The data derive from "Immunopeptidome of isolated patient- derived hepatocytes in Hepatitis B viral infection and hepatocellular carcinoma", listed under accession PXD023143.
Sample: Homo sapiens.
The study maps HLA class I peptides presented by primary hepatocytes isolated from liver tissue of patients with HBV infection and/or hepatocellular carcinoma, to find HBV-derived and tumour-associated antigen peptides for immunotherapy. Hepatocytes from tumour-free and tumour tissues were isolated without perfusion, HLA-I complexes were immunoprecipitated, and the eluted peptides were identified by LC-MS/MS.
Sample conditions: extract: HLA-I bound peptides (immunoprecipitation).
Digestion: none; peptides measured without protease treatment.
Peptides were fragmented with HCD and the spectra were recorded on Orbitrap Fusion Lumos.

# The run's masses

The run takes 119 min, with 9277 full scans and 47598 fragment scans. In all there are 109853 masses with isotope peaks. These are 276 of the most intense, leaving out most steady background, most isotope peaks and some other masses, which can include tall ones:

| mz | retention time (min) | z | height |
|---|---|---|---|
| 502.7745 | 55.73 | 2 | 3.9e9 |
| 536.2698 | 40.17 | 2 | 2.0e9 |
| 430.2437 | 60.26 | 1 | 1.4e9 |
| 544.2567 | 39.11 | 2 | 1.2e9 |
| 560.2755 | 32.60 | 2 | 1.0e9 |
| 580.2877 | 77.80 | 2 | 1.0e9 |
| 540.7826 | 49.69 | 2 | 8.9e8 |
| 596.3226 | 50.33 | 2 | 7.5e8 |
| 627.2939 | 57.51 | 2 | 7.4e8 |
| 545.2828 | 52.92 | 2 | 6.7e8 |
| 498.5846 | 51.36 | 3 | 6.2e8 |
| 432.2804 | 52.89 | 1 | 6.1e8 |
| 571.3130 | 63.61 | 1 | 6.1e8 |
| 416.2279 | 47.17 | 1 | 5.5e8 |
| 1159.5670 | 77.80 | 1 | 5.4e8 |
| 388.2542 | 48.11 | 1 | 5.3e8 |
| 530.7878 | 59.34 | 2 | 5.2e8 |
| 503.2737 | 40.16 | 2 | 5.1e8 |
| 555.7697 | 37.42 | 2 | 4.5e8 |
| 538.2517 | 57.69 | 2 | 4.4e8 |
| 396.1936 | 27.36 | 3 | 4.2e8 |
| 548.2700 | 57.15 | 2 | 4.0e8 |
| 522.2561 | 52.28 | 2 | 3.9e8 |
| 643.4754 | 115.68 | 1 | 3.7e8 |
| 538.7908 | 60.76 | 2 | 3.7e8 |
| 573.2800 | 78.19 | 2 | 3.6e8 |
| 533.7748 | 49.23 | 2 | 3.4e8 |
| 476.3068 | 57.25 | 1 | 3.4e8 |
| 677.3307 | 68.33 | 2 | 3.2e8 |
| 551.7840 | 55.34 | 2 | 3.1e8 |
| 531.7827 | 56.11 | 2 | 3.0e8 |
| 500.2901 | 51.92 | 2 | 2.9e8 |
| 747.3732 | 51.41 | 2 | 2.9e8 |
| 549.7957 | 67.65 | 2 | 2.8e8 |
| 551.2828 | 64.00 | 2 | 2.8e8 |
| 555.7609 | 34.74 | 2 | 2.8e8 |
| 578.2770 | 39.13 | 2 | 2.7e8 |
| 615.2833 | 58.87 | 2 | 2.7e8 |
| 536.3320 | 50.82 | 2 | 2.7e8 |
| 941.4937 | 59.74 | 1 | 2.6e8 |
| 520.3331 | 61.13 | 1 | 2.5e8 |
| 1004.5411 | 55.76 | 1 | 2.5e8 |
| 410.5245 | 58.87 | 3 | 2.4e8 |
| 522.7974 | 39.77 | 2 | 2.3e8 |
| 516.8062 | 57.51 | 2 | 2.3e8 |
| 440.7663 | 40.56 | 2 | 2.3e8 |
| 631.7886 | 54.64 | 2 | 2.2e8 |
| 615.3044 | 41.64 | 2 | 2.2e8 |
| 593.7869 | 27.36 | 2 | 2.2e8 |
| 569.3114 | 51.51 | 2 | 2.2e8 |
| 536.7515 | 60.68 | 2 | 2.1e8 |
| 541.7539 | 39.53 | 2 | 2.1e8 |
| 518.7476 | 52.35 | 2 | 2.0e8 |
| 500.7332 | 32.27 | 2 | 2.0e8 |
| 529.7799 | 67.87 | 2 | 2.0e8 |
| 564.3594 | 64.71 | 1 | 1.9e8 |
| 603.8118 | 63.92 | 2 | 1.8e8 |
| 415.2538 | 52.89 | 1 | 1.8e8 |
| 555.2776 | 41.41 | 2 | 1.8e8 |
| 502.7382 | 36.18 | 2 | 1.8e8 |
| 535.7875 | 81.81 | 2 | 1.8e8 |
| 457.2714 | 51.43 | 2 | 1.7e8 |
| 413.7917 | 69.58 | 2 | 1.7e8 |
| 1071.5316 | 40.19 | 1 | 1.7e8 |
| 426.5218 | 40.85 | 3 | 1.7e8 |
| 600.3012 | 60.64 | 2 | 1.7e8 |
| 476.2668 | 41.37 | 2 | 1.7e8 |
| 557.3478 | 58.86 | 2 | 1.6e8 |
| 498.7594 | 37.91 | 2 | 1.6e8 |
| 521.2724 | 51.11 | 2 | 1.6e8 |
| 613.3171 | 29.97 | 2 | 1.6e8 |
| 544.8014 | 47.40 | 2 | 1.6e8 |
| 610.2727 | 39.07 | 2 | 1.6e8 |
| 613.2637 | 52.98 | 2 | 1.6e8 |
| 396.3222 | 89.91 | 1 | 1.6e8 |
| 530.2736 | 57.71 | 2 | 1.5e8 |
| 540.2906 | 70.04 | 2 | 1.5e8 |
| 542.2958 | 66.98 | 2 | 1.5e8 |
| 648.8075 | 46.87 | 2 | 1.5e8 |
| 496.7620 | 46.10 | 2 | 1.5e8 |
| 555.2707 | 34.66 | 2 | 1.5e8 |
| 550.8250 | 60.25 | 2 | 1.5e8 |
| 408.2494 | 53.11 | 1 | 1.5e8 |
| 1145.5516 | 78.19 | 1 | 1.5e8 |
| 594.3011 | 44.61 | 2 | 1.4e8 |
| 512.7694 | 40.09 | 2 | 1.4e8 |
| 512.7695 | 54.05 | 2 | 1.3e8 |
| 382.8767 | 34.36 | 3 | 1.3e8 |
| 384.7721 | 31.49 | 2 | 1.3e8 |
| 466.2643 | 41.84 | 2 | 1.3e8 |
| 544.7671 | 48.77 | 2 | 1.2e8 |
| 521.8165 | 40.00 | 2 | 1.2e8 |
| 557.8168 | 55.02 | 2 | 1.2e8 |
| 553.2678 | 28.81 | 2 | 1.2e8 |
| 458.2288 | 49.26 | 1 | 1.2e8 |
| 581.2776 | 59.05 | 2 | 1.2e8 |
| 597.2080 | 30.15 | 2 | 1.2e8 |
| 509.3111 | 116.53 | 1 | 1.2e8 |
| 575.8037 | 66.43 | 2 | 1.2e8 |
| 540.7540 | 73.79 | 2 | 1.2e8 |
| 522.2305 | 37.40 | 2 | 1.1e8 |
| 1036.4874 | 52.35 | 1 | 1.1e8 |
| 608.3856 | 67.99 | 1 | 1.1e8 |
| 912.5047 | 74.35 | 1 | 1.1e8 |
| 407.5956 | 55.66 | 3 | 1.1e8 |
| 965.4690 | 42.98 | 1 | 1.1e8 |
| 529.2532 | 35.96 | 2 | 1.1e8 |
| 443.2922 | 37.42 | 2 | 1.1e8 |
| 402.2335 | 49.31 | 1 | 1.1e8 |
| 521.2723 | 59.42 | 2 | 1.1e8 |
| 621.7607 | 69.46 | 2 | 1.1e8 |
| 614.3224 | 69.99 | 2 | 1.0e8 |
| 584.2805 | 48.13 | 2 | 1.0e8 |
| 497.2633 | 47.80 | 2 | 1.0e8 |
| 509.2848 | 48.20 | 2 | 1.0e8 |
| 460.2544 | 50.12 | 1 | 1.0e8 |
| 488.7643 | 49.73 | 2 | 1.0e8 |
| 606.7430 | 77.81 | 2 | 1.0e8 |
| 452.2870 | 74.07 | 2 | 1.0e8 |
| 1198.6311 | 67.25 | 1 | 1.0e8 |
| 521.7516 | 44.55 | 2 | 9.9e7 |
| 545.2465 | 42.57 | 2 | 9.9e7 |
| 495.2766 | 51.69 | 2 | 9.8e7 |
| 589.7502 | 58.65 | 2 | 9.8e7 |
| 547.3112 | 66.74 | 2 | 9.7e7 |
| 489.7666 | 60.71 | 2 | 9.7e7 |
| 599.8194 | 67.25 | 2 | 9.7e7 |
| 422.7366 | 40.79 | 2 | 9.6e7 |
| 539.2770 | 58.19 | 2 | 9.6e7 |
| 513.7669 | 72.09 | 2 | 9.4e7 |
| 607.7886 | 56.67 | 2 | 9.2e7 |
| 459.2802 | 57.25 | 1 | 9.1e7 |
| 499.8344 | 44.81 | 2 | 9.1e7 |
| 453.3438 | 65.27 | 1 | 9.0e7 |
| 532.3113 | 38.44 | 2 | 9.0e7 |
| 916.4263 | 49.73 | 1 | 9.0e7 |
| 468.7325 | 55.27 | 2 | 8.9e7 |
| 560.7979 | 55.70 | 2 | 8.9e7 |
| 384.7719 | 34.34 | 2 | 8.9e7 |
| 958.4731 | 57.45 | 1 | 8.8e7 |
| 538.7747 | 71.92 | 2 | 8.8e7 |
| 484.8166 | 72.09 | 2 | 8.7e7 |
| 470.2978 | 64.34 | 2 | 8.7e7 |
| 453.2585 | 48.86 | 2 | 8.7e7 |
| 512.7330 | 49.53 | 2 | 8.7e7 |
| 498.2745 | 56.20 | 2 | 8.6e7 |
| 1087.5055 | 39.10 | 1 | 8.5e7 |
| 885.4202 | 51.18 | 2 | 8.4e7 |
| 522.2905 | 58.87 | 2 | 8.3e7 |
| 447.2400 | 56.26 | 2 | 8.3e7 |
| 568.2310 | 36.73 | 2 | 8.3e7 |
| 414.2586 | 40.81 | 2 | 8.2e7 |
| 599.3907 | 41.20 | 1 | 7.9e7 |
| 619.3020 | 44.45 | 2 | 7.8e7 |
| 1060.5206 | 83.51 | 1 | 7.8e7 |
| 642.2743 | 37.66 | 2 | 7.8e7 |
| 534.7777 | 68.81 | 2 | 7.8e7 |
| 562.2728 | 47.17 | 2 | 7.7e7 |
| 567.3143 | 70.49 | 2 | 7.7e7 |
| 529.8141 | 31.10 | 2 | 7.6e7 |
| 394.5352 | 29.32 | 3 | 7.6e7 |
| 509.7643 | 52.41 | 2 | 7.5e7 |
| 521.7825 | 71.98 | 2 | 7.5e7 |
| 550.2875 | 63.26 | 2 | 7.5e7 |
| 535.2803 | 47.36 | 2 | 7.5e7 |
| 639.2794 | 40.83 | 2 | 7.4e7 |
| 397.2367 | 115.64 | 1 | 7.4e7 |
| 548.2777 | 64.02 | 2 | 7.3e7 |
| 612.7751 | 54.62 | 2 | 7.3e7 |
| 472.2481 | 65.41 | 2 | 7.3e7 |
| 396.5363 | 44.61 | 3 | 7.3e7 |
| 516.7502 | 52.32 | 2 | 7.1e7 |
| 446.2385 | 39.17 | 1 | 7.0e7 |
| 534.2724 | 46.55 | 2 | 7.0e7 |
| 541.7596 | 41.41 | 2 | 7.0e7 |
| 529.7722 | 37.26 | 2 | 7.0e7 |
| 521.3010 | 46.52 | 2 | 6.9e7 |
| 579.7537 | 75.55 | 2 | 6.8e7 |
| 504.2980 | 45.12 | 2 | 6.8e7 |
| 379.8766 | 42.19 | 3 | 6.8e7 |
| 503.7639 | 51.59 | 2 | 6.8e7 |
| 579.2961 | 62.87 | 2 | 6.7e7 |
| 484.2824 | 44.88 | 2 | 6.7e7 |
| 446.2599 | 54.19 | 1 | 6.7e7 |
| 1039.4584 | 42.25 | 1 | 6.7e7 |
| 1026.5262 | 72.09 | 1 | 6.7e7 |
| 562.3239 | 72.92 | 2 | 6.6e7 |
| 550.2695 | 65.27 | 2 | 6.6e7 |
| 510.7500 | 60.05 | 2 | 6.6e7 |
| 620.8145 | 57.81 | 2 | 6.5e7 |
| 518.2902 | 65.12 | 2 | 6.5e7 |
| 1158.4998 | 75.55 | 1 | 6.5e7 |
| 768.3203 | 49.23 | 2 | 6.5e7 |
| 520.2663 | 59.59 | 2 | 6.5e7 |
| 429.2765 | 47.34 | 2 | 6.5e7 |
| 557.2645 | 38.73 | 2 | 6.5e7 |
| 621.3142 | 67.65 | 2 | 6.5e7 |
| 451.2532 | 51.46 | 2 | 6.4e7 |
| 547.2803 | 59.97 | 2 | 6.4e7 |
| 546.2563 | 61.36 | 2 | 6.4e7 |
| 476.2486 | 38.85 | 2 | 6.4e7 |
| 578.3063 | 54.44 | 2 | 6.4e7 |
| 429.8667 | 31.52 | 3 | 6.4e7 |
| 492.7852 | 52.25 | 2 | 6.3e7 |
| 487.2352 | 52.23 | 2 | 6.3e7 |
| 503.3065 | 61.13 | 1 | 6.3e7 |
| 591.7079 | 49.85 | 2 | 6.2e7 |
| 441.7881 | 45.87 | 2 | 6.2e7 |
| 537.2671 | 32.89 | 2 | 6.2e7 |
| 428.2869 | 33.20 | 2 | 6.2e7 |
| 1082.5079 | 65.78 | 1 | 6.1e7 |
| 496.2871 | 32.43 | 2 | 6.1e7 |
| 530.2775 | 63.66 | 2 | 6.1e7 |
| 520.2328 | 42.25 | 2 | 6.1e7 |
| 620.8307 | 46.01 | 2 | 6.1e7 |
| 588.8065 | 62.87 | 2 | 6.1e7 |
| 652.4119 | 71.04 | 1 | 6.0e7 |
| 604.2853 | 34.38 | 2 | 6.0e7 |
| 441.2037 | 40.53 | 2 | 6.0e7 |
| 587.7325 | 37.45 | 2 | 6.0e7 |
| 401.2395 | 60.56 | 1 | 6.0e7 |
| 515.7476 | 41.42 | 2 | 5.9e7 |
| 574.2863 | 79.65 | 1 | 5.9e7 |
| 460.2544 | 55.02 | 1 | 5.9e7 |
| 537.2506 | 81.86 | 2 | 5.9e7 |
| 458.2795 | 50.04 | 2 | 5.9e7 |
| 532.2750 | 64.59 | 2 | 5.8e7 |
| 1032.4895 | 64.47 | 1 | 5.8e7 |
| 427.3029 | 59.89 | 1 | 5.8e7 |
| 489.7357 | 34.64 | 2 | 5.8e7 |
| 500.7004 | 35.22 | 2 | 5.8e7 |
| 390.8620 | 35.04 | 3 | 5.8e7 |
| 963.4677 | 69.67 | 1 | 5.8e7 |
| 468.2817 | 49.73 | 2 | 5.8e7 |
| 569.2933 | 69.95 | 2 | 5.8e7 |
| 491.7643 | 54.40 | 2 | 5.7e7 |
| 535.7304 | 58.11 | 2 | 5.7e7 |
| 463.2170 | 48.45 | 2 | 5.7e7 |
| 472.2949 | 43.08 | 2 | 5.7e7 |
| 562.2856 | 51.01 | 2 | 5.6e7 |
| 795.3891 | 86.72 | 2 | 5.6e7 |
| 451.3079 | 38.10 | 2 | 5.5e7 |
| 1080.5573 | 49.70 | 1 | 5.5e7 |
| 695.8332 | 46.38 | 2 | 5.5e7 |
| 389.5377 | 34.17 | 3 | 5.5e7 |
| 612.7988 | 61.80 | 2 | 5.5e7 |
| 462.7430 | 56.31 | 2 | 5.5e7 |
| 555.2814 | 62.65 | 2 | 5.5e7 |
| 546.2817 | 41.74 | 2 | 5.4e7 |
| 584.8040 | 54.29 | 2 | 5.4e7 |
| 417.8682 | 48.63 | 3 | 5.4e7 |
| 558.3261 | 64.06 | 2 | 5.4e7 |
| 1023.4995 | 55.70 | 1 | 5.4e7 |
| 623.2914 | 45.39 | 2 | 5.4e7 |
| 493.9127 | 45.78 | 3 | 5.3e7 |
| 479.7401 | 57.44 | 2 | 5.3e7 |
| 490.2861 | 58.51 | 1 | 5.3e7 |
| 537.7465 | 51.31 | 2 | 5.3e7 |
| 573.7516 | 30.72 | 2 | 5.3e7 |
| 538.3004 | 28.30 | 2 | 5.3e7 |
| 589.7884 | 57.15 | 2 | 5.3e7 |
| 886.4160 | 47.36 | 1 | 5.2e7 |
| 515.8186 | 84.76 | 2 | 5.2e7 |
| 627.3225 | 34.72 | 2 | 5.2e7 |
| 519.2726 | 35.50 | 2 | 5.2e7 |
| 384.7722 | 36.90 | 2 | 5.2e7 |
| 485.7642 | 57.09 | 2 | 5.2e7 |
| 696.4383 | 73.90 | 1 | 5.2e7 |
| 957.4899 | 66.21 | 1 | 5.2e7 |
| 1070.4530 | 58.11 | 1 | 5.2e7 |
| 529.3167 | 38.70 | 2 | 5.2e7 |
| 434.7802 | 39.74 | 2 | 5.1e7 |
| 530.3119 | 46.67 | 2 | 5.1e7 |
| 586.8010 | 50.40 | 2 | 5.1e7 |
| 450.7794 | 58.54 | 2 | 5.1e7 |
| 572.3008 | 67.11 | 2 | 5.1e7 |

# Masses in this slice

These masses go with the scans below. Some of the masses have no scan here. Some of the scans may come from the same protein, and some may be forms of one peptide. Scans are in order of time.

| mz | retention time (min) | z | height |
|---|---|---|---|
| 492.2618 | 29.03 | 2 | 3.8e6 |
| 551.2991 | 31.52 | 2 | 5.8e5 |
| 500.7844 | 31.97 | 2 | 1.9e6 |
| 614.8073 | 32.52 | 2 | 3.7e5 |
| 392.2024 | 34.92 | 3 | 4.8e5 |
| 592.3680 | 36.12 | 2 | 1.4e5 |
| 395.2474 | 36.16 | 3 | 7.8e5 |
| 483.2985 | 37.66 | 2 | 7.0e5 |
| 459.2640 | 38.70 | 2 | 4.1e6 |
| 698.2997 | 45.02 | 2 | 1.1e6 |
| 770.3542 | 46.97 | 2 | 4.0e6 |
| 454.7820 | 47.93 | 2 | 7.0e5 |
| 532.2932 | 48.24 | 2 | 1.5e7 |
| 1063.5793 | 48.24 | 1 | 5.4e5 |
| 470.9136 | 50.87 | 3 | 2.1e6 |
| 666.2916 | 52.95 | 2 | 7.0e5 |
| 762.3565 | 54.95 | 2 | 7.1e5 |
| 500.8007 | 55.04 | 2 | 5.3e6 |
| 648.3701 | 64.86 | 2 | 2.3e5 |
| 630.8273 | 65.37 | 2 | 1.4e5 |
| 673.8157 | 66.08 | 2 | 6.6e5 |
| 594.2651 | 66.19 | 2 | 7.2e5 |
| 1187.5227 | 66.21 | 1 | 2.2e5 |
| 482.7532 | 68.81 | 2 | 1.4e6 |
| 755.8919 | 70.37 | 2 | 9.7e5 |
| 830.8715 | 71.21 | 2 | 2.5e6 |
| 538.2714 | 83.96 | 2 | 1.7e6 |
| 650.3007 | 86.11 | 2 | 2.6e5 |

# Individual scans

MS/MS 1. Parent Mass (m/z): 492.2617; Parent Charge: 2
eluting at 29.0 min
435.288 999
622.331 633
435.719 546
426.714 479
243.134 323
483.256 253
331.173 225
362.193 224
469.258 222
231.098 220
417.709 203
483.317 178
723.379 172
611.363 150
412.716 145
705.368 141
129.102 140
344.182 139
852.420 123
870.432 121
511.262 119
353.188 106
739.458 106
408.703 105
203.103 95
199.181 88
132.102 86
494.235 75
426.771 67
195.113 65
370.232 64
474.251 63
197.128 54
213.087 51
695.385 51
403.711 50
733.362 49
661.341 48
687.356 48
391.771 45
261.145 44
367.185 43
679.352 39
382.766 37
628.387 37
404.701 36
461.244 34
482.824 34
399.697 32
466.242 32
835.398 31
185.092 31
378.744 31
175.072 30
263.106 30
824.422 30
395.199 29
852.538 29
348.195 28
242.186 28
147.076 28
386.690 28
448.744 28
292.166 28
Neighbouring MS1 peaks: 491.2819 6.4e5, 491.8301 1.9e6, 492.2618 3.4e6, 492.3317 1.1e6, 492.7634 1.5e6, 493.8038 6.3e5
Identified fragments: 132.10 = y1 +L; 261.15 = y2 +E; 362.19 = y3 +T; 448.74 = y7²⁺; 175.07 = b2 +SS; 331.17 = b3 +R; 494.24 = b4 +Y; 622.33 = b5 +K; 723.38 = b6 +T; 852.42 = b7 +E; 426.71 = b7²⁺; 243.13 = y2-H2O; 344.18 = y3-H2O; 705.37 = b6-H2O; 353.19 = b6-H2O²⁺; 835.40 = b7-NH3; 417.71 = b7-H2O²⁺; 147.08 = a2; 466.24 = a4; 695.39 = a6; 824.42 = a7; 483.26 = precursor-H2O²⁺; 203.10 = TE-CO internal; 213.09 = TE-H2O internal; 231.10 = TE internal; 292.17 = YK internal
Ranked matches:
  SSRYKTEL 0.98

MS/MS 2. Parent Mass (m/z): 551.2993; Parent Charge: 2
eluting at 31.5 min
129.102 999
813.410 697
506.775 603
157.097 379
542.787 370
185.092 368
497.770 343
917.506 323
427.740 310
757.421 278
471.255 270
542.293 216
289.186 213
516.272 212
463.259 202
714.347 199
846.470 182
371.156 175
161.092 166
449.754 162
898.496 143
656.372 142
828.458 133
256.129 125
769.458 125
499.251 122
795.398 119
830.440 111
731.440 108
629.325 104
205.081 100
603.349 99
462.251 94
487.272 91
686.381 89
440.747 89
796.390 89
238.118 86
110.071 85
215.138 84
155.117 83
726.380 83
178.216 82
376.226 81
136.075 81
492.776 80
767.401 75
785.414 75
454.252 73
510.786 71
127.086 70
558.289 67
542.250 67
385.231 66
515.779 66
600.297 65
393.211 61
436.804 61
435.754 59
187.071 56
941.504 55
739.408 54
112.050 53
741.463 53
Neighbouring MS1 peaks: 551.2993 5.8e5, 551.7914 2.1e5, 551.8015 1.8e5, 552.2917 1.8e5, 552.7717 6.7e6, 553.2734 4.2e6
Identified fragments: 161.09 = y2 +AA; 289.19 = y3 +K; 603.35 = y6 +TNV; 731.44 = y7 +K; 846.47 = y8 +D; 917.51 = y9 +A; 185.09 = b2 +SP; 256.13 = b3 +A; 371.16 = b4 +D; 499.25 = b5 +K; 600.30 = b6 +T; 714.35 = b7 +N; 813.41 = b8 +V; 941.50 = b9 +K; 471.26 = b9²⁺; 506.78 = b10²⁺ +A; 828.46 = y8-H2O; 238.12 = b3-H2O; 795.40 = b8-H2O; 796.39 = b8-NH3; 462.25 = b9-H2O²⁺; 497.77 = b10-H2O²⁺; 157.10 = a2; 785.41 = a8; 542.29 = precursor-H2O²⁺; 542.79 = precursor-NH3²⁺; 187.07 = AD internal
Ranked matches:
  SPADKTNVKAA 0.99

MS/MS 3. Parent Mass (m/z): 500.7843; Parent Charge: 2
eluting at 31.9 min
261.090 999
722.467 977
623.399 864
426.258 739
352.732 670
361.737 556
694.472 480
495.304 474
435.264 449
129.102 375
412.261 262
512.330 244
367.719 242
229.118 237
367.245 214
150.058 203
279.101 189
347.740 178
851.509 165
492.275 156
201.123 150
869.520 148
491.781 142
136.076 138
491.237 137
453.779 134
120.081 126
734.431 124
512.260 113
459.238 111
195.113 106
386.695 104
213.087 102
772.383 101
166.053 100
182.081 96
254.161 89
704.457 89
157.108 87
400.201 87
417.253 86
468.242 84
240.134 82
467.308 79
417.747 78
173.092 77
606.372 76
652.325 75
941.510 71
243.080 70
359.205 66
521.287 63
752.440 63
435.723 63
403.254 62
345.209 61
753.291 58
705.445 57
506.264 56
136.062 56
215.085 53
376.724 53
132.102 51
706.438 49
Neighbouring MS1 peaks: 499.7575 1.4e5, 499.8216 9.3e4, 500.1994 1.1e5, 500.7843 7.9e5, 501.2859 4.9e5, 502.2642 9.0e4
Identified fragments: 150.06 = y1 +M; 279.10 = y2 +E; 506.26 = y4 +KV; 254.16 = b2 +RP; 367.25 = b3 +I; 495.30 = b4 +Q; 623.40 = b5 +K; 722.47 = b6 +V; 361.74 = b6²⁺; 851.51 = b7 +E; 426.26 = b7²⁺; 261.09 = y2-H2O; 606.37 = b5-NH3; 704.46 = b6-H2O; 705.45 = b6-NH3; 352.73 = b6-H2O²⁺; 417.25 = b7-H2O²⁺; 417.75 = b7-NH3²⁺; 467.31 = a4; 694.47 = a6; 491.78 = precursor-H2O²⁺; 492.28 = precursor-NH3²⁺; 201.12 = VE-CO internal; 229.12 = VE internal
Ranked matches:
  RPIQKVEM 0.99

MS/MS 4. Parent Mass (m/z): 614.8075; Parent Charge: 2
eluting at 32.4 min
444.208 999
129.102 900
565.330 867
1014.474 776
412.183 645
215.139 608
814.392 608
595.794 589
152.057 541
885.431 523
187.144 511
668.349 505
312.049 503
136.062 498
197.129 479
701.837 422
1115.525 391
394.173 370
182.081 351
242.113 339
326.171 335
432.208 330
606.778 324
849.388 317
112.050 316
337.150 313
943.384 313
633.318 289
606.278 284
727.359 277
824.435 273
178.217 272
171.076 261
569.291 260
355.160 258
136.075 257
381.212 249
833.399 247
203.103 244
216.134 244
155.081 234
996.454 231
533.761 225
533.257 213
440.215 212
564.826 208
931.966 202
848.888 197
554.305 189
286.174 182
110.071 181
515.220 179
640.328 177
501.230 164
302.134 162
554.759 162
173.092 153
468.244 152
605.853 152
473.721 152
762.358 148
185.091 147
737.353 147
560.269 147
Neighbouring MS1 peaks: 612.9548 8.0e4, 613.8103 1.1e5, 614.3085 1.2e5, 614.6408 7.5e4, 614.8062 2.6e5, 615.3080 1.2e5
Identified fragments: 182.08 = y1 +Y; 381.21 = y3 +KA; 468.24 = y4 +S; 569.29 = y5 +T; 640.33 = y6 +A; 727.36 = y7 +S; 814.39 = y8 +S; 885.43 = y9 +A; 1014.47 = y10 +E; 1115.53 = y11 +T; 215.14 = b2 +LT; 996.45 = y10-H2O; 197.13 = b2-H2O; 326.17 = b3-H2O; 187.14 = a2; 302.13 = TEA internal; 136.08 = imm. Y
Ranked matches:
  LTEASSATSKAY 0.99

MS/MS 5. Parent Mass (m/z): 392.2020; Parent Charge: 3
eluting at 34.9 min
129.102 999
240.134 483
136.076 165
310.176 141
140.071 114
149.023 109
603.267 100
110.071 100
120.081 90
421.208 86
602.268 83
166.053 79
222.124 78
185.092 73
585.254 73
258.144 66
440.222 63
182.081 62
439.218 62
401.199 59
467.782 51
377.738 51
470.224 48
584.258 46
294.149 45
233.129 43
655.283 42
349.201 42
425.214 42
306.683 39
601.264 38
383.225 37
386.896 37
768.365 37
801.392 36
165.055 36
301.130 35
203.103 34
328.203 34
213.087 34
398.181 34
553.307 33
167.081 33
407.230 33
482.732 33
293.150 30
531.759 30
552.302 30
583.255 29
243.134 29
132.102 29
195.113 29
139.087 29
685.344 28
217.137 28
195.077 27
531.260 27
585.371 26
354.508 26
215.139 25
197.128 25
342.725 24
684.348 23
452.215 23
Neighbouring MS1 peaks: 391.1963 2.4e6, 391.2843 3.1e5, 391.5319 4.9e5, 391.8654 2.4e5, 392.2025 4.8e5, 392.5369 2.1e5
Identified fragments: 166.05 = y1 +M[+15.9949]; 294.15 = y2 +K; 407.23 = y3 +L; 801.39 = y6 +HQE; 401.20 = y6²⁺; 482.73 = y7²⁺ +Y; 531.26 = y8²⁺ +P; 354.51 = y8³⁺; 768.37 = b6; 110.07 = imm. H; 136.08 = imm. Y; 531.76 = y8²⁺ iso1
Ranked matches:
  LPYHQELKM[+15.9949] 0.90

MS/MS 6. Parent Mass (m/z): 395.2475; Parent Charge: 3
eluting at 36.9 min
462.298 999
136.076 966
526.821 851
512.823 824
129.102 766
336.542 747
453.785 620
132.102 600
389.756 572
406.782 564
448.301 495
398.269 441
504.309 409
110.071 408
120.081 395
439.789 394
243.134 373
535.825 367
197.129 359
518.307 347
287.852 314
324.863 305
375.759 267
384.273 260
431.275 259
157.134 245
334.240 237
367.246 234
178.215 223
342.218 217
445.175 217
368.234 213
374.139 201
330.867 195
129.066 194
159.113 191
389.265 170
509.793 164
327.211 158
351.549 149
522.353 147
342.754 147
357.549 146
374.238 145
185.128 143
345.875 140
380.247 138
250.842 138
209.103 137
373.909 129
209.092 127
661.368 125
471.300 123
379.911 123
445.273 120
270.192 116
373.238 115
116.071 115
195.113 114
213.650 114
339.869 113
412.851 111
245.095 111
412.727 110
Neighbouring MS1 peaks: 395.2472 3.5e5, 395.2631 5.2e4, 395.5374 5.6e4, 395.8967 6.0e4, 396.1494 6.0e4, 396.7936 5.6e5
Identified fragments: 132.10 = y1 +L; 270.19 = b2 +RL; 213.65 = b3²⁺ +R; 334.24 = b5²⁺ +LK; 398.27 = b6²⁺ +Q; 462.30 = b7²⁺ +Q; 526.82 = b8²⁺ +E; 243.13 = y2-H2O; 522.35 = b4-NH3; 389.27 = b6-H2O²⁺; 389.76 = b6-NH3²⁺; 453.79 = b7-NH3²⁺; 518.31 = b8-NH3²⁺
Ranked matches:
  RLRLKQQEL 0.99

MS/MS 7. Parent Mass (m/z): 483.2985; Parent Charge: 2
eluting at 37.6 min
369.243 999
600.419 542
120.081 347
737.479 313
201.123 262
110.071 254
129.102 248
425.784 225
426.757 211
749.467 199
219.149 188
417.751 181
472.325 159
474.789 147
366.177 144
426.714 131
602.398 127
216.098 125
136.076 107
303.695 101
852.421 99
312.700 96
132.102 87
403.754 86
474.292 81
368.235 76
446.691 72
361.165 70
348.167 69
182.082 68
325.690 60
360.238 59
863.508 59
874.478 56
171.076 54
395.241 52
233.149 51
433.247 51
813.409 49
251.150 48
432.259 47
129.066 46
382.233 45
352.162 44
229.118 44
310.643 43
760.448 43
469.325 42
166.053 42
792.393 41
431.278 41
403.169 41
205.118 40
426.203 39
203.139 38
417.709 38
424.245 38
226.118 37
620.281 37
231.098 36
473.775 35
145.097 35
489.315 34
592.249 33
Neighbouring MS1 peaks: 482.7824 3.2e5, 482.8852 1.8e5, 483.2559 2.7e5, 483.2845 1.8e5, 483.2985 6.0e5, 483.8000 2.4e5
Identified fragments: 132.10 = y1 +L; 203.14 = y2 +A; 472.33 = y4 +RI; 600.42 = y5 +K; 737.48 = y6 +H; 369.24 = y6²⁺; 425.78 = y7²⁺ +I; 229.12 = b2 +DI; 366.18 = b3 +H; 325.69 = b5²⁺ +KR; 382.23 = b6²⁺ +I; 417.75 = b7²⁺ +A; 348.17 = b3-H2O; 201.12 = a2; 474.29 = precursor-H2O²⁺; 474.79 = precursor-NH3²⁺; 251.15 = IH internal; 469.33 = KRIA internal; 110.07 = imm. H
Ranked matches:
  DIHKRIAL 0.99
Probable co-eluting peptide: TNFLRKSV, 2+, precursor 482.78. Ions: 205.12 = y2; 216.10 = b2; 489.32 = y4; 602.40 = y5; 749.47 = y6; 760.45 = b6; 863.51 = y7

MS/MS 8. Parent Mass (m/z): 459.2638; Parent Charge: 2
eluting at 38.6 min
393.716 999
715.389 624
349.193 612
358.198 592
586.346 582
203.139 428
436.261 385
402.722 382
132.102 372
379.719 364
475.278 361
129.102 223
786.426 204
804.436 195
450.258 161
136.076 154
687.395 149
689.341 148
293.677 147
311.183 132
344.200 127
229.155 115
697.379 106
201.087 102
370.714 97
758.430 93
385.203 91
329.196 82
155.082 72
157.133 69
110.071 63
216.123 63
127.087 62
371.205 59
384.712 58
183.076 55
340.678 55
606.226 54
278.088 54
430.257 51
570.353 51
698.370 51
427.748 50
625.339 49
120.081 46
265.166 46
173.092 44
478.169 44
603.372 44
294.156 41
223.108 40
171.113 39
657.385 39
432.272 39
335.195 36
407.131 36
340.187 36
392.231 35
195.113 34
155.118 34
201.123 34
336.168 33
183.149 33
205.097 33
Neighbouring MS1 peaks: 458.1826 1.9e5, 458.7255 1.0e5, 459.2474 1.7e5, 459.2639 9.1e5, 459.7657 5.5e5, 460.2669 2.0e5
Identified fragments: 132.10 = y1 +L; 203.14 = y2 +A; 155.08 = b2 +GP; 311.18 = b3 +R; 586.35 = b5 +FK; 293.68 = b5²⁺; 715.39 = b6 +E; 358.20 = b6²⁺; 786.43 = b7 +A; 393.72 = b7²⁺; 294.16 = b3-NH3; 697.38 = b6-H2O; 349.19 = b6-H2O²⁺; 384.71 = b7-H2O²⁺; 385.20 = b7-NH3²⁺; 127.09 = a2; 687.40 = a6; 758.43 = a7; 450.26 = precursor-H2O²⁺; 173.09 = EA-CO internal; 183.08 = EA-H2O internal; 201.09 = EA internal; 432.27 = RFK internal; 120.08 = imm. F
Ranked matches:
  GPRFKEAL 0.98

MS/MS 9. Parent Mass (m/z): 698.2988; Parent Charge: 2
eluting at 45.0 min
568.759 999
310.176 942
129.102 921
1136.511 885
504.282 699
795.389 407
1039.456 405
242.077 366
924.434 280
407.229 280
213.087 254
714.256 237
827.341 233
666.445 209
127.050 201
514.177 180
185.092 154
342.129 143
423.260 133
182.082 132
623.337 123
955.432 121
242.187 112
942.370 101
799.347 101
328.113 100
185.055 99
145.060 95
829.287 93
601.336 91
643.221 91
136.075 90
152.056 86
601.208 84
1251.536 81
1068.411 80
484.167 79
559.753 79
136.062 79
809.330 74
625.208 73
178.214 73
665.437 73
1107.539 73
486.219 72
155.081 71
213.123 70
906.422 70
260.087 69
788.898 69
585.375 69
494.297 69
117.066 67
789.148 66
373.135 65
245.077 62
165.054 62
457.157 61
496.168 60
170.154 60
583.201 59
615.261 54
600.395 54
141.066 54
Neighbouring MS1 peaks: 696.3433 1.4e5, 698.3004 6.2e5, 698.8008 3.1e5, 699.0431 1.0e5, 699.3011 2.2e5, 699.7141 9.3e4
Identified fragments: 182.08 = y1 +Y; 310.18 = y2 +K; 423.26 = y3 +L; 494.30 = y4 +A; 623.34 = y5 +E; 795.39 = y7 +GD; 924.43 = y8 +E; 1039.46 = y9 +D; 1136.51 = y10 +P; 568.76 = y10²⁺; 1251.54 = y11 +D; 145.06 = b2 +GS; 260.09 = b3 +D; 601.21 = b6 +PDE; 906.42 = y8-H2O; 559.75 = y10-H2O²⁺; 127.05 = b2-H2O; 242.08 = b3-H2O; 583.20 = b6-H2O; 1068.41 = b11-H2O; 117.07 = a2; 185.09 = DP-CO internal; 213.09 = DP internal; 242.19 = LK internal; 245.08 = DE internal; 328.11 = DPD internal; 342.13 = PDE internal; 373.14 = GDEA internal; 457.16 = DPDE internal; 514.18 = PDEGD internal; 643.22 = PDEGDE internal; 136.08 = imm. Y
Ranked matches:
  GSDPDEGDEALKY 0.99

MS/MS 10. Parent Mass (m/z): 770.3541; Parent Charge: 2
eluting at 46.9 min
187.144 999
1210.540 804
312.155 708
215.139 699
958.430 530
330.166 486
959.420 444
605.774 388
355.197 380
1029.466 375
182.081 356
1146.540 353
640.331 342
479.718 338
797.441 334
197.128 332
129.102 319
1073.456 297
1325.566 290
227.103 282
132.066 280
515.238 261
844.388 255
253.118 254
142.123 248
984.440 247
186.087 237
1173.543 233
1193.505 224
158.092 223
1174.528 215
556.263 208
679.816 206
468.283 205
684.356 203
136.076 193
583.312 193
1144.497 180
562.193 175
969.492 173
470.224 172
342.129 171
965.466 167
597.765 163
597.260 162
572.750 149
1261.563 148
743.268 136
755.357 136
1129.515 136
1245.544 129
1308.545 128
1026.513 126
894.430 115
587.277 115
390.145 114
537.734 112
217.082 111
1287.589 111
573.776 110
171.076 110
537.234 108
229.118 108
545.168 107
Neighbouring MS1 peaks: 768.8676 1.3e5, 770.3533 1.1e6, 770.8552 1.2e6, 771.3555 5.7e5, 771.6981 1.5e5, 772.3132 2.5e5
Identified fragments: 182.08 = y1 +Y; 253.12 = y2 +A; 743.27 = y7; 984.44 = y9 +KI; 1210.54 = y11 +PE; 605.77 = y11²⁺; 1325.57 = y12 +D; 215.14 = b2 +IT; 330.17 = b3 +D; 556.26 = b5 +PE; 684.36 = b6 +K; 797.44 = b7 +I; 969.49 = b9 +GD; 1026.51 = b10 +G; 1173.54 = b11 +M[+15.9949]; 587.28 = b11²⁺; 1287.59 = b12 +N; 679.82 = b13²⁺ +A; 1146.54 = y11-CH4SO; 1193.51 = y11-NH3; 573.78 = y11-CH4SO²⁺; 597.26 = y11-NH3²⁺; 1261.56 = y12-CH4SO; 1308.55 = y12-NH3; 197.13 = b2-H2O; 312.16 = b3-H2O; 187.14 = a2; 158.09 = NA-CO internal; 186.09 = NA internal; 217.08 = TD internal; 227.10 = PE internal; 342.13 = DPE internal; 355.20 = PEK internal; 390.15 = GM[+15.9949]NA internal; 468.28 = PEKI internal; 470.22 = DPEK internal; 640.33 = PEKIGD internal; 136.08 = imm. Y; 597.77 = y11-NH3²⁺ iso1
Ranked matches:
  ITDPEKIGDGM[+15.9949]NAY 0.99

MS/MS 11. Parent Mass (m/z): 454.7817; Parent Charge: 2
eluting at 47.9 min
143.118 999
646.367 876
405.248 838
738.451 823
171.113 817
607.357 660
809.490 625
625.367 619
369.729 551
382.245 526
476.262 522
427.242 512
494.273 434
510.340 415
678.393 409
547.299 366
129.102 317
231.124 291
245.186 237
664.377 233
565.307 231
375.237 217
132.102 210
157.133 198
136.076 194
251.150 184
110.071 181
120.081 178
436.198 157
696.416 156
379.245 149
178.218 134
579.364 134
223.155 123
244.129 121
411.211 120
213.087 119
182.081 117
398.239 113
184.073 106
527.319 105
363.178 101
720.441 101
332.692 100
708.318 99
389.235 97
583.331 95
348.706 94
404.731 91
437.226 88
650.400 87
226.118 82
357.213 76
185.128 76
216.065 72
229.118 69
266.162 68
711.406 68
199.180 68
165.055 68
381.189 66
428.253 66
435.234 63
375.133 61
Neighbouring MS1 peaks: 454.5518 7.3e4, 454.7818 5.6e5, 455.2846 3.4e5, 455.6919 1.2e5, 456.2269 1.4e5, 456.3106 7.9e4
Identified fragments: 132.10 = y1 +L; 245.19 = y2 +I; 382.25 = y3 +H; 510.34 = y4 +K; 625.37 = y5 +D; 738.45 = y6 +L; 369.73 = y6²⁺; 809.49 = y7 +A; 405.25 = y7²⁺; 171.11 = b2 +VA; 527.32 = b5 +LDK; 664.38 = b6 +H; 332.69 = b6²⁺; 389.24 = b7²⁺ +I; 607.36 = y5-H2O; 720.44 = y6-H2O; 646.37 = b6-H2O; 143.12 = a2; 157.13 = AL-CO internal; 185.13 = AL internal; 223.16 = HI-CO internal; 229.12 = LD internal; 244.13 = DK internal; 251.15 = HI internal; 266.16 = KH internal; 357.21 = LDK internal; 379.25 = KHI internal; 381.19 = DKH internal; 428.25 = ALDK internal; 494.27 = LDKH internal; 110.07 = imm. H
Ranked matches:
  VALDKHIL 0.99

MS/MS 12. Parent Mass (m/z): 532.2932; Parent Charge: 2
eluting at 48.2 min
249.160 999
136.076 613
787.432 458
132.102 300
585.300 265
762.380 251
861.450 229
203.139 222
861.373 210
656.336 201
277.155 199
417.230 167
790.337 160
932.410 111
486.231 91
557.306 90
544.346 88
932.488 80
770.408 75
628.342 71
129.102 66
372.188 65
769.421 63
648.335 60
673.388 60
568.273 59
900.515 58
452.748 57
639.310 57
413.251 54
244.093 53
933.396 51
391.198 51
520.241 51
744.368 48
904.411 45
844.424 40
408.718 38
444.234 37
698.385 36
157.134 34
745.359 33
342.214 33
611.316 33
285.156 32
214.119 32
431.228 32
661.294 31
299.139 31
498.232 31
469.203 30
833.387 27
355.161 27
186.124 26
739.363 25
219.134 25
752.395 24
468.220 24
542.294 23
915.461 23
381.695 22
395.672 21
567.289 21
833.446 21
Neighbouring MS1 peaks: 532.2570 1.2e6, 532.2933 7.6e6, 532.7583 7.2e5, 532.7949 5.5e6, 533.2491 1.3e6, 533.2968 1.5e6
Identified fragments: 132.10 = y1 +L; 203.14 = y2 +A; 544.35 = y5 +KNV; 673.39 = y6 +E; 787.43 = y7 +N; 900.52 = y8 +I; 277.16 = b2 +YI; 391.20 = b3 +N; 520.24 = b4 +E; 648.34 = b5 +K; 762.38 = b6 +N; 381.70 = b6²⁺; 861.45 = b7 +V; 431.23 = b7²⁺; 932.49 = b8 +A; 769.42 = y7-H2O; 770.41 = y7-NH3; 744.37 = b6-H2O; 745.36 = b6-NH3; 844.42 = b7-NH3; 915.46 = b8-NH3; 249.16 = a2; 186.12 = NV-CO internal; 214.12 = NV internal; 244.09 = NE internal; 285.16 = NVA internal; 342.21 = KNV internal; 372.19 = NEK internal; 413.25 = KNVA internal; 486.23 = NEKN internal; 136.08 = imm. Y
Ranked matches:
  YINEKNVAL 0.99
Probable co-eluting peptide: RPEDYEAAL, 2+, precursor 532.26. Ions: 498.23 = b4; 661.29 = b5; 790.34 = b6; 861.37 = b7; 932.41 = b8

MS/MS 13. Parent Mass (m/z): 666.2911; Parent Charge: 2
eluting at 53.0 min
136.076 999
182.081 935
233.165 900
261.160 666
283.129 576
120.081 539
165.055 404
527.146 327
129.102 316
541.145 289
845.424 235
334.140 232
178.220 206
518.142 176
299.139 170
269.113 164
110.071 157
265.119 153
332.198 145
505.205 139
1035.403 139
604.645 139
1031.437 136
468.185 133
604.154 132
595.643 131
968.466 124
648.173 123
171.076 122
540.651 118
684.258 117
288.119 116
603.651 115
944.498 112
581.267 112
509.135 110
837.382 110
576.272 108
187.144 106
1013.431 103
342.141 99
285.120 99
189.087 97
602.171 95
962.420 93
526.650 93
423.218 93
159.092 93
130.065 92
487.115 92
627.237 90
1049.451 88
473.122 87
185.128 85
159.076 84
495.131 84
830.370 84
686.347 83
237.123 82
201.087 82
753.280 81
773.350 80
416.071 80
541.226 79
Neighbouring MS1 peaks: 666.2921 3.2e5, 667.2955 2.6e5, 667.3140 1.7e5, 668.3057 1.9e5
Identified fragments: 182.08 = y1 +Y; 283.13 = y2 +T; 541.23 = y6; 261.16 = b2 +FL; 332.20 = b3 +A; 576.27 = b5 +ED; 962.42 = b11; 1049.45 = b12 +S; 265.12 = y2-H2O; 773.35 = b8-H2O; 830.37 = b9-H2O; 1031.44 = b12-H2O; 233.17 = a2; 159.08 = GT internal; 171.08 = ST-H2O internal; 185.13 = LA internal; 189.09 = ST internal; 201.09 = AE internal; 120.08 = imm. F; 136.08 = imm. Y
Ranked matches:
  FLAEDGGTGGGSTY 0.99

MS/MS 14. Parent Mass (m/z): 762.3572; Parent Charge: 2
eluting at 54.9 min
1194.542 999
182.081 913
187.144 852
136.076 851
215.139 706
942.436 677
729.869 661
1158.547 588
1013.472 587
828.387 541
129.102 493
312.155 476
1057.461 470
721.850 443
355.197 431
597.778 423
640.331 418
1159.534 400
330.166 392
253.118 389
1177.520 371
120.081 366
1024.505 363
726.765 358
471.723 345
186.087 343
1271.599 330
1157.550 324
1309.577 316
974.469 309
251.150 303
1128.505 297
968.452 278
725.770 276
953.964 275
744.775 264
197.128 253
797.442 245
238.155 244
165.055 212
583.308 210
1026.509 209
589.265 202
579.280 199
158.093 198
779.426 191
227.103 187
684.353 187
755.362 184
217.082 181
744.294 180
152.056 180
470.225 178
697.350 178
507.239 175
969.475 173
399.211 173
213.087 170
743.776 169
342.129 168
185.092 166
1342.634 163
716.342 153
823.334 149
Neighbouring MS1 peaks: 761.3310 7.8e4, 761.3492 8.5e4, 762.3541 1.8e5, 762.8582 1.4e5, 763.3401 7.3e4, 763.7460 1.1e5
Against scan 10, this peptide measures about 15.99 Da lighter. Recurring here: scan 10's b2, b3, b6, b7, b10, y1 and y2. Shifted by that mass, divided by the ion's charge: that scan's b11 to 1157.55, b11²⁺ to 579.28, b12 to 1271.60, y9 to 968.45, y11 to 1194.54.
Identified fragments: 182.08 = y1 +Y; 253.12 = y2 +A; 968.45 = y9; 1194.54 = y11 +PE; 597.78 = y11²⁺; 1309.58 = y12 +D; 215.14 = b2 +IT; 330.17 = b3 +D; 684.35 = b6 +PEK; 797.44 = b7 +I; 1026.51 = b10 +GDG; 1157.55 = b11 +M; 579.28 = b11²⁺; 1271.60 = b12 +N; 1342.63 = b13 +A; 823.33 = y8-NH3; 1177.52 = y11-NH3; 589.27 = y11-NH3²⁺; 197.13 = b2-H2O; 312.16 = b3-H2O; 779.43 = b7-H2O; 187.14 = a2; 158.09 = NA-CO internal; 185.09 = DP-CO internal; 186.09 = NA internal; 213.09 = DP internal; 217.08 = TD internal; 227.10 = PE internal; 342.13 = DPE internal; 355.20 = PEK internal; 470.23 = DPEK internal; 640.33 = PEKIGD internal; 136.08 = imm. Y
Ranked matches:
  ITDPEKIGDGMNAY 0.99

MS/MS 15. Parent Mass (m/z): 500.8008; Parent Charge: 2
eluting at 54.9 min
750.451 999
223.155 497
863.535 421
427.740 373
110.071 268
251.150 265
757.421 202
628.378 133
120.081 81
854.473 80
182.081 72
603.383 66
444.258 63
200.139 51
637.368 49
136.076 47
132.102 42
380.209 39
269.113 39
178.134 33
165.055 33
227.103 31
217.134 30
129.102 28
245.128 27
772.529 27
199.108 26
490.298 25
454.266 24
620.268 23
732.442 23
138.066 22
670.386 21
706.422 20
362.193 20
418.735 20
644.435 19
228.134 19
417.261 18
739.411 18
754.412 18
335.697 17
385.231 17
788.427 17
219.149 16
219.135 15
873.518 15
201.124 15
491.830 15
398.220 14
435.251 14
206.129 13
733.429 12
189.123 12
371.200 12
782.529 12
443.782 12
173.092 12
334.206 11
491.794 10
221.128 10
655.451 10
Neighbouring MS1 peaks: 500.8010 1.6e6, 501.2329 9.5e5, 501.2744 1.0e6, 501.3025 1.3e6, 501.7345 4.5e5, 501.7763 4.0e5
Identified fragments: 132.10 = y1 +L; 490.30 = y4 +RTT; 603.38 = y5 +L; 750.45 = y6 +F; 863.54 = y7 +I; 251.15 = b2 +HI; 398.22 = b3 +F; 334.21 = b5²⁺ +LR; 435.25 = b7²⁺ +TT; 732.44 = y6-H2O; 733.43 = y6-NH3; 380.21 = b3-H2O; 223.16 = a2; 491.79 = precursor-H2O²⁺; 417.26 = FLR internal; 110.07 = imm. H; 120.08 = imm. F
Ranked matches:
  HIFLRTTL 0.99

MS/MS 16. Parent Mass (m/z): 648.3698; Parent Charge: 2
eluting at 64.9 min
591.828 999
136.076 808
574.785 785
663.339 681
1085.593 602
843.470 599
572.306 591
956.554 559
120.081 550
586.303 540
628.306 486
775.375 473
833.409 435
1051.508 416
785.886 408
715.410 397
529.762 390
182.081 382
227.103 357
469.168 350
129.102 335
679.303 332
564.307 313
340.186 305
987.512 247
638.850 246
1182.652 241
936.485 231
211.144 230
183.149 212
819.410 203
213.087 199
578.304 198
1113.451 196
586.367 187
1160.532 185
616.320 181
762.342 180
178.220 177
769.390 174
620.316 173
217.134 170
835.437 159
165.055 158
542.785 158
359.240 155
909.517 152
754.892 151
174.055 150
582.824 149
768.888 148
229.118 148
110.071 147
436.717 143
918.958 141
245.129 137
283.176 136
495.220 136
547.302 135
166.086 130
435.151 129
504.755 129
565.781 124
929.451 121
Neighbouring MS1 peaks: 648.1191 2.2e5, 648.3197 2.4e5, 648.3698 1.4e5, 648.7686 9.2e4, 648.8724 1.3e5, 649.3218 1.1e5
Identified fragments: 359.24 = y3 +RAL; 586.37 = y5 +QV; 715.41 = y6 +E; 843.47 = y7 +Q; 956.55 = y8 +L; 1085.59 = y9 +E; 1182.65 = y10 +P; 591.83 = y10²⁺; 211.14 = b2 +LP; 340.19 = b3 +E; 547.30 = b9²⁺; 582.82 = b10²⁺ +A; 564.31 = b5-NH3; 183.15 = a2
Ranked matches:
  LPELQEQVRAL 0.99

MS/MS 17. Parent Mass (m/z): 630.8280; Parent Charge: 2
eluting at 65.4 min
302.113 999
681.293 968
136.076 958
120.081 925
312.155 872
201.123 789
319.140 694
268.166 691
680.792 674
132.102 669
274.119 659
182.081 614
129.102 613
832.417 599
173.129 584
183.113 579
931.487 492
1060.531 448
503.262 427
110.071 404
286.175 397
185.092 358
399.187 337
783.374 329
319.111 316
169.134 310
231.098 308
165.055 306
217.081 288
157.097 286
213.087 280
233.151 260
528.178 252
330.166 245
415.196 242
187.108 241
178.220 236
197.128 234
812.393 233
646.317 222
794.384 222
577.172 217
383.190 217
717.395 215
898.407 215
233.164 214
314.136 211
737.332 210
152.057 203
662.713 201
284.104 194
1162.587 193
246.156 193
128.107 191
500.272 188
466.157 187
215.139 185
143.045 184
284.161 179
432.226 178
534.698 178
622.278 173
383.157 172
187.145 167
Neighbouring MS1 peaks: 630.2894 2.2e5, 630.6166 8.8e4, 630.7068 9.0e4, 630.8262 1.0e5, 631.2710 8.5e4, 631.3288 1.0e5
Identified fragments: 182.08 = y1 +Y; 319.14 = y2 +H; 432.23 = y3 +L; 503.26 = y4 +A; 717.40 = y6 +TL; 832.42 = y7 +D; 931.49 = y8 +V; 1060.53 = y9 +E; 201.12 = b2 +VT; 330.17 = b3 +E; 183.11 = b2-H2O; 312.16 = b3-H2O; 173.13 = a2; 268.17 = TLA-H2O internal; 286.18 = TLA internal; 110.07 = imm. H; 136.08 = imm. Y
Ranked matches:
  VTEVDTLALHY 0.99

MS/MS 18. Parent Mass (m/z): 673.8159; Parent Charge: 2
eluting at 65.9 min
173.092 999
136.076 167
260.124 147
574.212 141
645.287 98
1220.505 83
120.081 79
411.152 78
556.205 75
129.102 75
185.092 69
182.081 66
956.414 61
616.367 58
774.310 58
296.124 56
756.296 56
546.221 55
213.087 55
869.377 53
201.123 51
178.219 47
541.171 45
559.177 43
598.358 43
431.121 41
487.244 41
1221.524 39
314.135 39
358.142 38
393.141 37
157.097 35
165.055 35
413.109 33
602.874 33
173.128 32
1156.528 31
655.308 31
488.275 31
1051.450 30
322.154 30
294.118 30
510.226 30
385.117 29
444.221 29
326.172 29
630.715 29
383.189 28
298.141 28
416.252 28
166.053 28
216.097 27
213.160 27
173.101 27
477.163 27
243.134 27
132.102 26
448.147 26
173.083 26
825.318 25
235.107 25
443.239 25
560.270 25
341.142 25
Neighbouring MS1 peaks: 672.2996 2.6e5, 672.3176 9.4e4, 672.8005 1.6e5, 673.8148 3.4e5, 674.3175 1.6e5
Identified fragments: no ion series assigned
Ranked matches: none found

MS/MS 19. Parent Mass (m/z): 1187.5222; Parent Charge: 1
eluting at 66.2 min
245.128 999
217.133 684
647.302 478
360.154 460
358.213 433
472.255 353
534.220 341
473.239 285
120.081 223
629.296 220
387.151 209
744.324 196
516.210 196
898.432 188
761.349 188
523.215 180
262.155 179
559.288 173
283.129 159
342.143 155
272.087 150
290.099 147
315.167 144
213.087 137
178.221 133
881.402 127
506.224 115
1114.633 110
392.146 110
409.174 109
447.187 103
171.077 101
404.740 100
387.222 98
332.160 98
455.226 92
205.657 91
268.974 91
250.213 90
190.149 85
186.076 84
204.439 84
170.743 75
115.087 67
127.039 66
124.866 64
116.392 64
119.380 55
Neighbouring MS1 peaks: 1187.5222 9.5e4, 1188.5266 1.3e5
Identified fragments: 283.13 = y2 +TY; 898.43 = y8; 290.10 = b3 +SSD; 387.15 = b4 +P; 534.22 = b5 +F; 647.30 = b6 +L; 761.35 = b7 +N; 409.17 = y4-H2O; 523.22 = y5-H2O; 881.40 = y8-NH3; 516.21 = b5-H2O; 629.30 = b6-H2O; 744.32 = b7-NH3; 506.22 = a5; 315.17 = LNS internal; 358.21 = PFL internal; 360.15 = DPF internal; 447.19 = SDPF internal; 472.26 = PFLN internal; 473.24 = DPFL internal; 559.29 = PFLNS internal; 120.08 = imm. F
Ranked matches:
  SSDPFLNSGTY 0.99

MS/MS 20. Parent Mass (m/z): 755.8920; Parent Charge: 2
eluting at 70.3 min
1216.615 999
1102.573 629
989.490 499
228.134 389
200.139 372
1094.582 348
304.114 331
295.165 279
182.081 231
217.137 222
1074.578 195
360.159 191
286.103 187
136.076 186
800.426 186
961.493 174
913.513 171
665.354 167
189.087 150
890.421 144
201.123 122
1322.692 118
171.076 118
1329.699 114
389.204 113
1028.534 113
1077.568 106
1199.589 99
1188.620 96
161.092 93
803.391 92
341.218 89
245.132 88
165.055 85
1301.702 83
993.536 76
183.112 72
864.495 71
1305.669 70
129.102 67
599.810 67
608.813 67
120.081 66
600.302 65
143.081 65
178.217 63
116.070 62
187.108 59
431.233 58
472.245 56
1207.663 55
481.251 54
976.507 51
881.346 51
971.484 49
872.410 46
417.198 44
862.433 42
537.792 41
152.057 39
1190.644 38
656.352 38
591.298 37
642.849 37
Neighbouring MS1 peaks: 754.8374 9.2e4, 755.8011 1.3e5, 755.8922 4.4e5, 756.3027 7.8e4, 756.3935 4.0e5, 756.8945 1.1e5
Identified fragments: 182.08 = y1 +Y; 295.17 = y2 +L; 864.50 = y7; 993.54 = y8 +E; 1094.58 = y9 +T; 1207.66 = y10 +I; 1322.69 = y11 +D; 189.09 = b2 +ST; 304.11 = b3 +D; 417.20 = b4 +I; 803.39 = b7 +TER; 890.42 = b8 +S; 989.49 = b9 +V; 1102.57 = b10 +L; 1216.62 = b11 +N; 608.81 = b11²⁺; 1329.70 = b12 +L; 665.35 = b12²⁺; 976.51 = y8-NH3; 1190.64 = y10-NH3; 1305.67 = y11-NH3; 171.08 = b2-H2O; 286.10 = b3-H2O; 872.41 = b8-H2O; 971.48 = b9-H2O; 1199.59 = b11-NH3; 599.81 = b11-H2O²⁺; 600.30 = b11-NH3²⁺; 656.35 = b12-H2O²⁺; 161.09 = a2; 389.20 = a4; 961.49 = a9; 1074.58 = a10; 1188.62 = a11; 1301.70 = a12; 187.11 = SV internal; 200.14 = LN-CO internal; 228.13 = LN internal; 341.22 = LNL internal; 136.08 = imm. Y
Ranked matches:
  STDITERSVLNLY 0.99

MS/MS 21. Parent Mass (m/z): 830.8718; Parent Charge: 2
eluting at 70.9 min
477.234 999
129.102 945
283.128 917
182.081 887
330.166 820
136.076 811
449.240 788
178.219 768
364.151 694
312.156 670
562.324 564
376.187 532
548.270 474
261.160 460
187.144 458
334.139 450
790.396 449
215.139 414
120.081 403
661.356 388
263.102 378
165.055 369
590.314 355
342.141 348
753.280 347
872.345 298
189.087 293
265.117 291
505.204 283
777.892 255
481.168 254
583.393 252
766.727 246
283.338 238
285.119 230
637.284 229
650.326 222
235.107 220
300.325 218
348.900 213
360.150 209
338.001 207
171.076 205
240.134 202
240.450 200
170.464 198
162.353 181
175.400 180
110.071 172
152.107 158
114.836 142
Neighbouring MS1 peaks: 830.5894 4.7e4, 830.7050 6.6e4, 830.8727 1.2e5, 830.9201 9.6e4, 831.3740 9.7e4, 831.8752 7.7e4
Relative to scan 13, the neutral mass is about 329.16 Da heavier. The peaks in common include scan 13's y1 and y2. Shifted by that mass: that scan's b2 to 590.31 (b5 here), b3 to 661.36 (b6 here).
Identified fragments: 182.08 = y1 +Y; 283.13 = y2 +T; 215.14 = b2 +LT; 330.17 = b3 +D; 477.23 = b4 +F; 590.31 = b5 +L; 661.36 = b6 +A; 790.40 = b7 +E; 265.12 = y2-H2O; 312.16 = b3-H2O; 187.14 = a2; 449.24 = a4; 562.32 = a5; 364.15 = TDF internal; 376.19 = DFL internal; 120.08 = imm. F; 136.08 = imm. Y
Ranked matches:
  LTDFLAEDGGTGGGSTY 0.99

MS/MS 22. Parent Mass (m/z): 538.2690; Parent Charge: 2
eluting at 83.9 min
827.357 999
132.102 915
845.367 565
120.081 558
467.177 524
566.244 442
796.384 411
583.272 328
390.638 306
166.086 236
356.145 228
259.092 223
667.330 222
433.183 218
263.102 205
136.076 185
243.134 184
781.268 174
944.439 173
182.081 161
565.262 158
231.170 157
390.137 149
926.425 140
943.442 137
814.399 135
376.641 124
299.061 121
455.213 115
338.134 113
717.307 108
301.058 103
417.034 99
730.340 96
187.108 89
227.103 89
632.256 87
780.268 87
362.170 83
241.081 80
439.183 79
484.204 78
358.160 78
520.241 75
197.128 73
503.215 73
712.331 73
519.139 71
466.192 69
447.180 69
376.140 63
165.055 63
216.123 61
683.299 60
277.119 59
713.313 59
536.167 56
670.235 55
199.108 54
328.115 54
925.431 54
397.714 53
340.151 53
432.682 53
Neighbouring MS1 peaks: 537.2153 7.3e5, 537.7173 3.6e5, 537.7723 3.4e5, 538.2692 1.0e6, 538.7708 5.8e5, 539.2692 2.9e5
Identified fragments: 132.10 = y1 +L; 231.17 = y2 +V; 484.20 = b4; 583.27 = b5 +V; 730.34 = b6 +F; 845.37 = b7 +D; 944.44 = b8 +V; 338.13 = b3-NH3; 466.19 = b4-H2O; 467.18 = b4-NH3; 565.26 = b5-H2O; 566.24 = b5-NH3; 712.33 = b6-H2O; 713.31 = b6-NH3; 827.36 = b7-H2O; 926.43 = b8-H2O; 199.11 = PE-CO internal; 227.10 = PE internal; 241.08 = EE-H2O internal; 259.09 = EE internal; 263.10 = FD internal; 340.15 = EEV-H2O internal; 356.15 = PEE internal; 358.16 = EEV internal; 362.17 = VFD internal; 455.21 = PEEV internal; 717.31 = PEEVFD internal; 120.08 = imm. F
Ranked matches:
  QPEEVFDVL 0.99

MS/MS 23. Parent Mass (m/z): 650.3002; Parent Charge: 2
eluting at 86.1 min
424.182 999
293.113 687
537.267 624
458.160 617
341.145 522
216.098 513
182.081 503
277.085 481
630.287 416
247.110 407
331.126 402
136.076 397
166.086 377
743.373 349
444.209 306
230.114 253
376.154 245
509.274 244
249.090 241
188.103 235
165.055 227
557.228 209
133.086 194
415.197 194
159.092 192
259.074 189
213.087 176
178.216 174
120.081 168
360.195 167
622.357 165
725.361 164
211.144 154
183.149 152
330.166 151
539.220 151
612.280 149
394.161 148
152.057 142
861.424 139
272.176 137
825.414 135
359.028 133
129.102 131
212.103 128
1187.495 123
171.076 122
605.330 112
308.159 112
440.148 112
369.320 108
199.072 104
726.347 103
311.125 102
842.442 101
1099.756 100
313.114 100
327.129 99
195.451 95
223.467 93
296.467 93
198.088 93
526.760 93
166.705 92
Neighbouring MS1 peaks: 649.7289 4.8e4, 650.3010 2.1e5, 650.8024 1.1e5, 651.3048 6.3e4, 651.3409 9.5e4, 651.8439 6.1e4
Identified fragments: 182.08 = y1 +Y; 311.13 = y2 +E; 458.16 = y3 +M[+15.9949]; 557.23 = y4 +V; 216.10 = b2 +NT; 331.13 = b3 +D; 444.21 = b4 +L; 630.29 = b5 +W; 743.37 = b6 +I; 842.44 = b7 +V; 293.11 = y2-H2O; 394.16 = y3-CH4SO; 440.15 = y3-H2O; 539.22 = y4-H2O; 198.09 = b2-H2O; 199.07 = b2-NH3; 313.11 = b3-H2O; 612.28 = b5-H2O; 725.36 = b6-H2O; 726.35 = b6-NH3; 825.41 = b7-NH3; 188.10 = a2; 247.11 = VM[+15.9949] internal; 249.09 = M[+15.9949]E-CO internal; 259.07 = M[+15.9949]E-H2O internal; 277.09 = M[+15.9949]E internal; 330.17 = TDL internal; 360.20 = IVM[+15.9949] internal; 376.15 = VM[+15.9949]E internal; 415.20 = DLW internal; 136.08 = imm. Y; 159.09 = imm. W
Ranked matches:
  NTDLWIVM[+15.9949]EY 0.99

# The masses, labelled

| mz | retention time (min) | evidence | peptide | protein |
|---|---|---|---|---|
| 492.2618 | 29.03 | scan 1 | SSRYKTEL | ZFP36L1 |
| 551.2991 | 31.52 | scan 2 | SPADKTNVKAA | HBA1 (or a close relative) |
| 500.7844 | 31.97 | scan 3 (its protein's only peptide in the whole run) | RPIQKVEM | SSR1 (rests on one peptide) |
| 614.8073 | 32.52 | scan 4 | LTEASSATSKAY | ITPR2 |
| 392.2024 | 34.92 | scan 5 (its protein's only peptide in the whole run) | LPYHQELKM[+15.9949] | OSMR (rests on one peptide) |
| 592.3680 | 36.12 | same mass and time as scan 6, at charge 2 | RLRLKQQEL | YAP1 |
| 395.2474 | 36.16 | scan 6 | RLRLKQQEL | YAP1 |
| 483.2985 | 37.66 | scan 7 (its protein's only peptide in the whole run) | DIHKRIAL | FASTKD3 (rests on one peptide) |
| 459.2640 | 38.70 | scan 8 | GPRFKEAL | ITPR2 |
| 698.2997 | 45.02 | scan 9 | GSDPDEGDEALKY | ITPR2 |
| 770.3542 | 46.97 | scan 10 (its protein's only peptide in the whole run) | ITDPEKIGDGM[+15.9949]NAY | SNX1 (rests on one peptide) |
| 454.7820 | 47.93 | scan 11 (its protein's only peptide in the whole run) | VALDKHIL | RTRAF (rests on one peptide) |
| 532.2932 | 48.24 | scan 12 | YINEKNVAL | ITPR2 (or a close relative) |
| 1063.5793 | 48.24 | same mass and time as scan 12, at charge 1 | YINEKNVAL | ITPR2 (or a close relative) |
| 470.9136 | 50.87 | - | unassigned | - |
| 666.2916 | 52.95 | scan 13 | FLAEDGGTGGGSTY | EIF4B |
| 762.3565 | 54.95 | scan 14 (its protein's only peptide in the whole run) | ITDPEKIGDGMNAY | SNX1 (rests on one peptide) |
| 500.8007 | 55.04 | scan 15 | HIFLRTTL | ITPR2 |
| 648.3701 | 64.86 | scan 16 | LPELQEQVRAL | KANK3 |
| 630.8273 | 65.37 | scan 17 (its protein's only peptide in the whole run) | VTEVDTLALHY | TMEM161B (rests on one peptide) |
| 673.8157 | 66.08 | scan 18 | unassigned | - |
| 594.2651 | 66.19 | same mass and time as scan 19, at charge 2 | SSDPFLNSGTY | YAP1 |
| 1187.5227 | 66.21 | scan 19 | SSDPFLNSGTY | YAP1 |
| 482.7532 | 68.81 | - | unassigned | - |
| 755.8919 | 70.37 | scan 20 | STDITERSVLNLY | LRCH1 |
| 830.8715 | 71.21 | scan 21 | LTDFLAEDGGTGGGSTY | EIF4B |
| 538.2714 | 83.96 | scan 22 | QPEEVFDVL | STK4 (or a close relative) |
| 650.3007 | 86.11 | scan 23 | NTDLWIVM[+15.9949]EY | STK4 (or a close relative) |

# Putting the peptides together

- Scans 4, 8, 9, 12 and 15: 5 peptides of Inositol 1,4,5-trisphosphate-gated calcium channel ITPR2 (ITPR2, Q14571). These scans cover residues 261-268, 1585-1592, 1867-1878, 1976-1984 and 2129-2141 of its 2701 residues. 1 of the peptides could also come from a close relative.
- Scans 6 and 19: 2 peptides of Transcriptional coactivator YAP1 (YAP1, P46937). These scans cover residues 317-325 and 381-391 of its 504 residues.
- Scans 13 and 21: 2 peptides of Eukaryotic translation initiation factor 4B (EIF4B, P23588). These scans cover residues 17-33 of its 611 residues.
- Scans 22 and 23: 2 peptides of Serine/threonine-protein kinase 4 (STK4, Q13043). These scans cover residues 25-33 and 95-104 of its 487 residues. Each could also come from a close relative.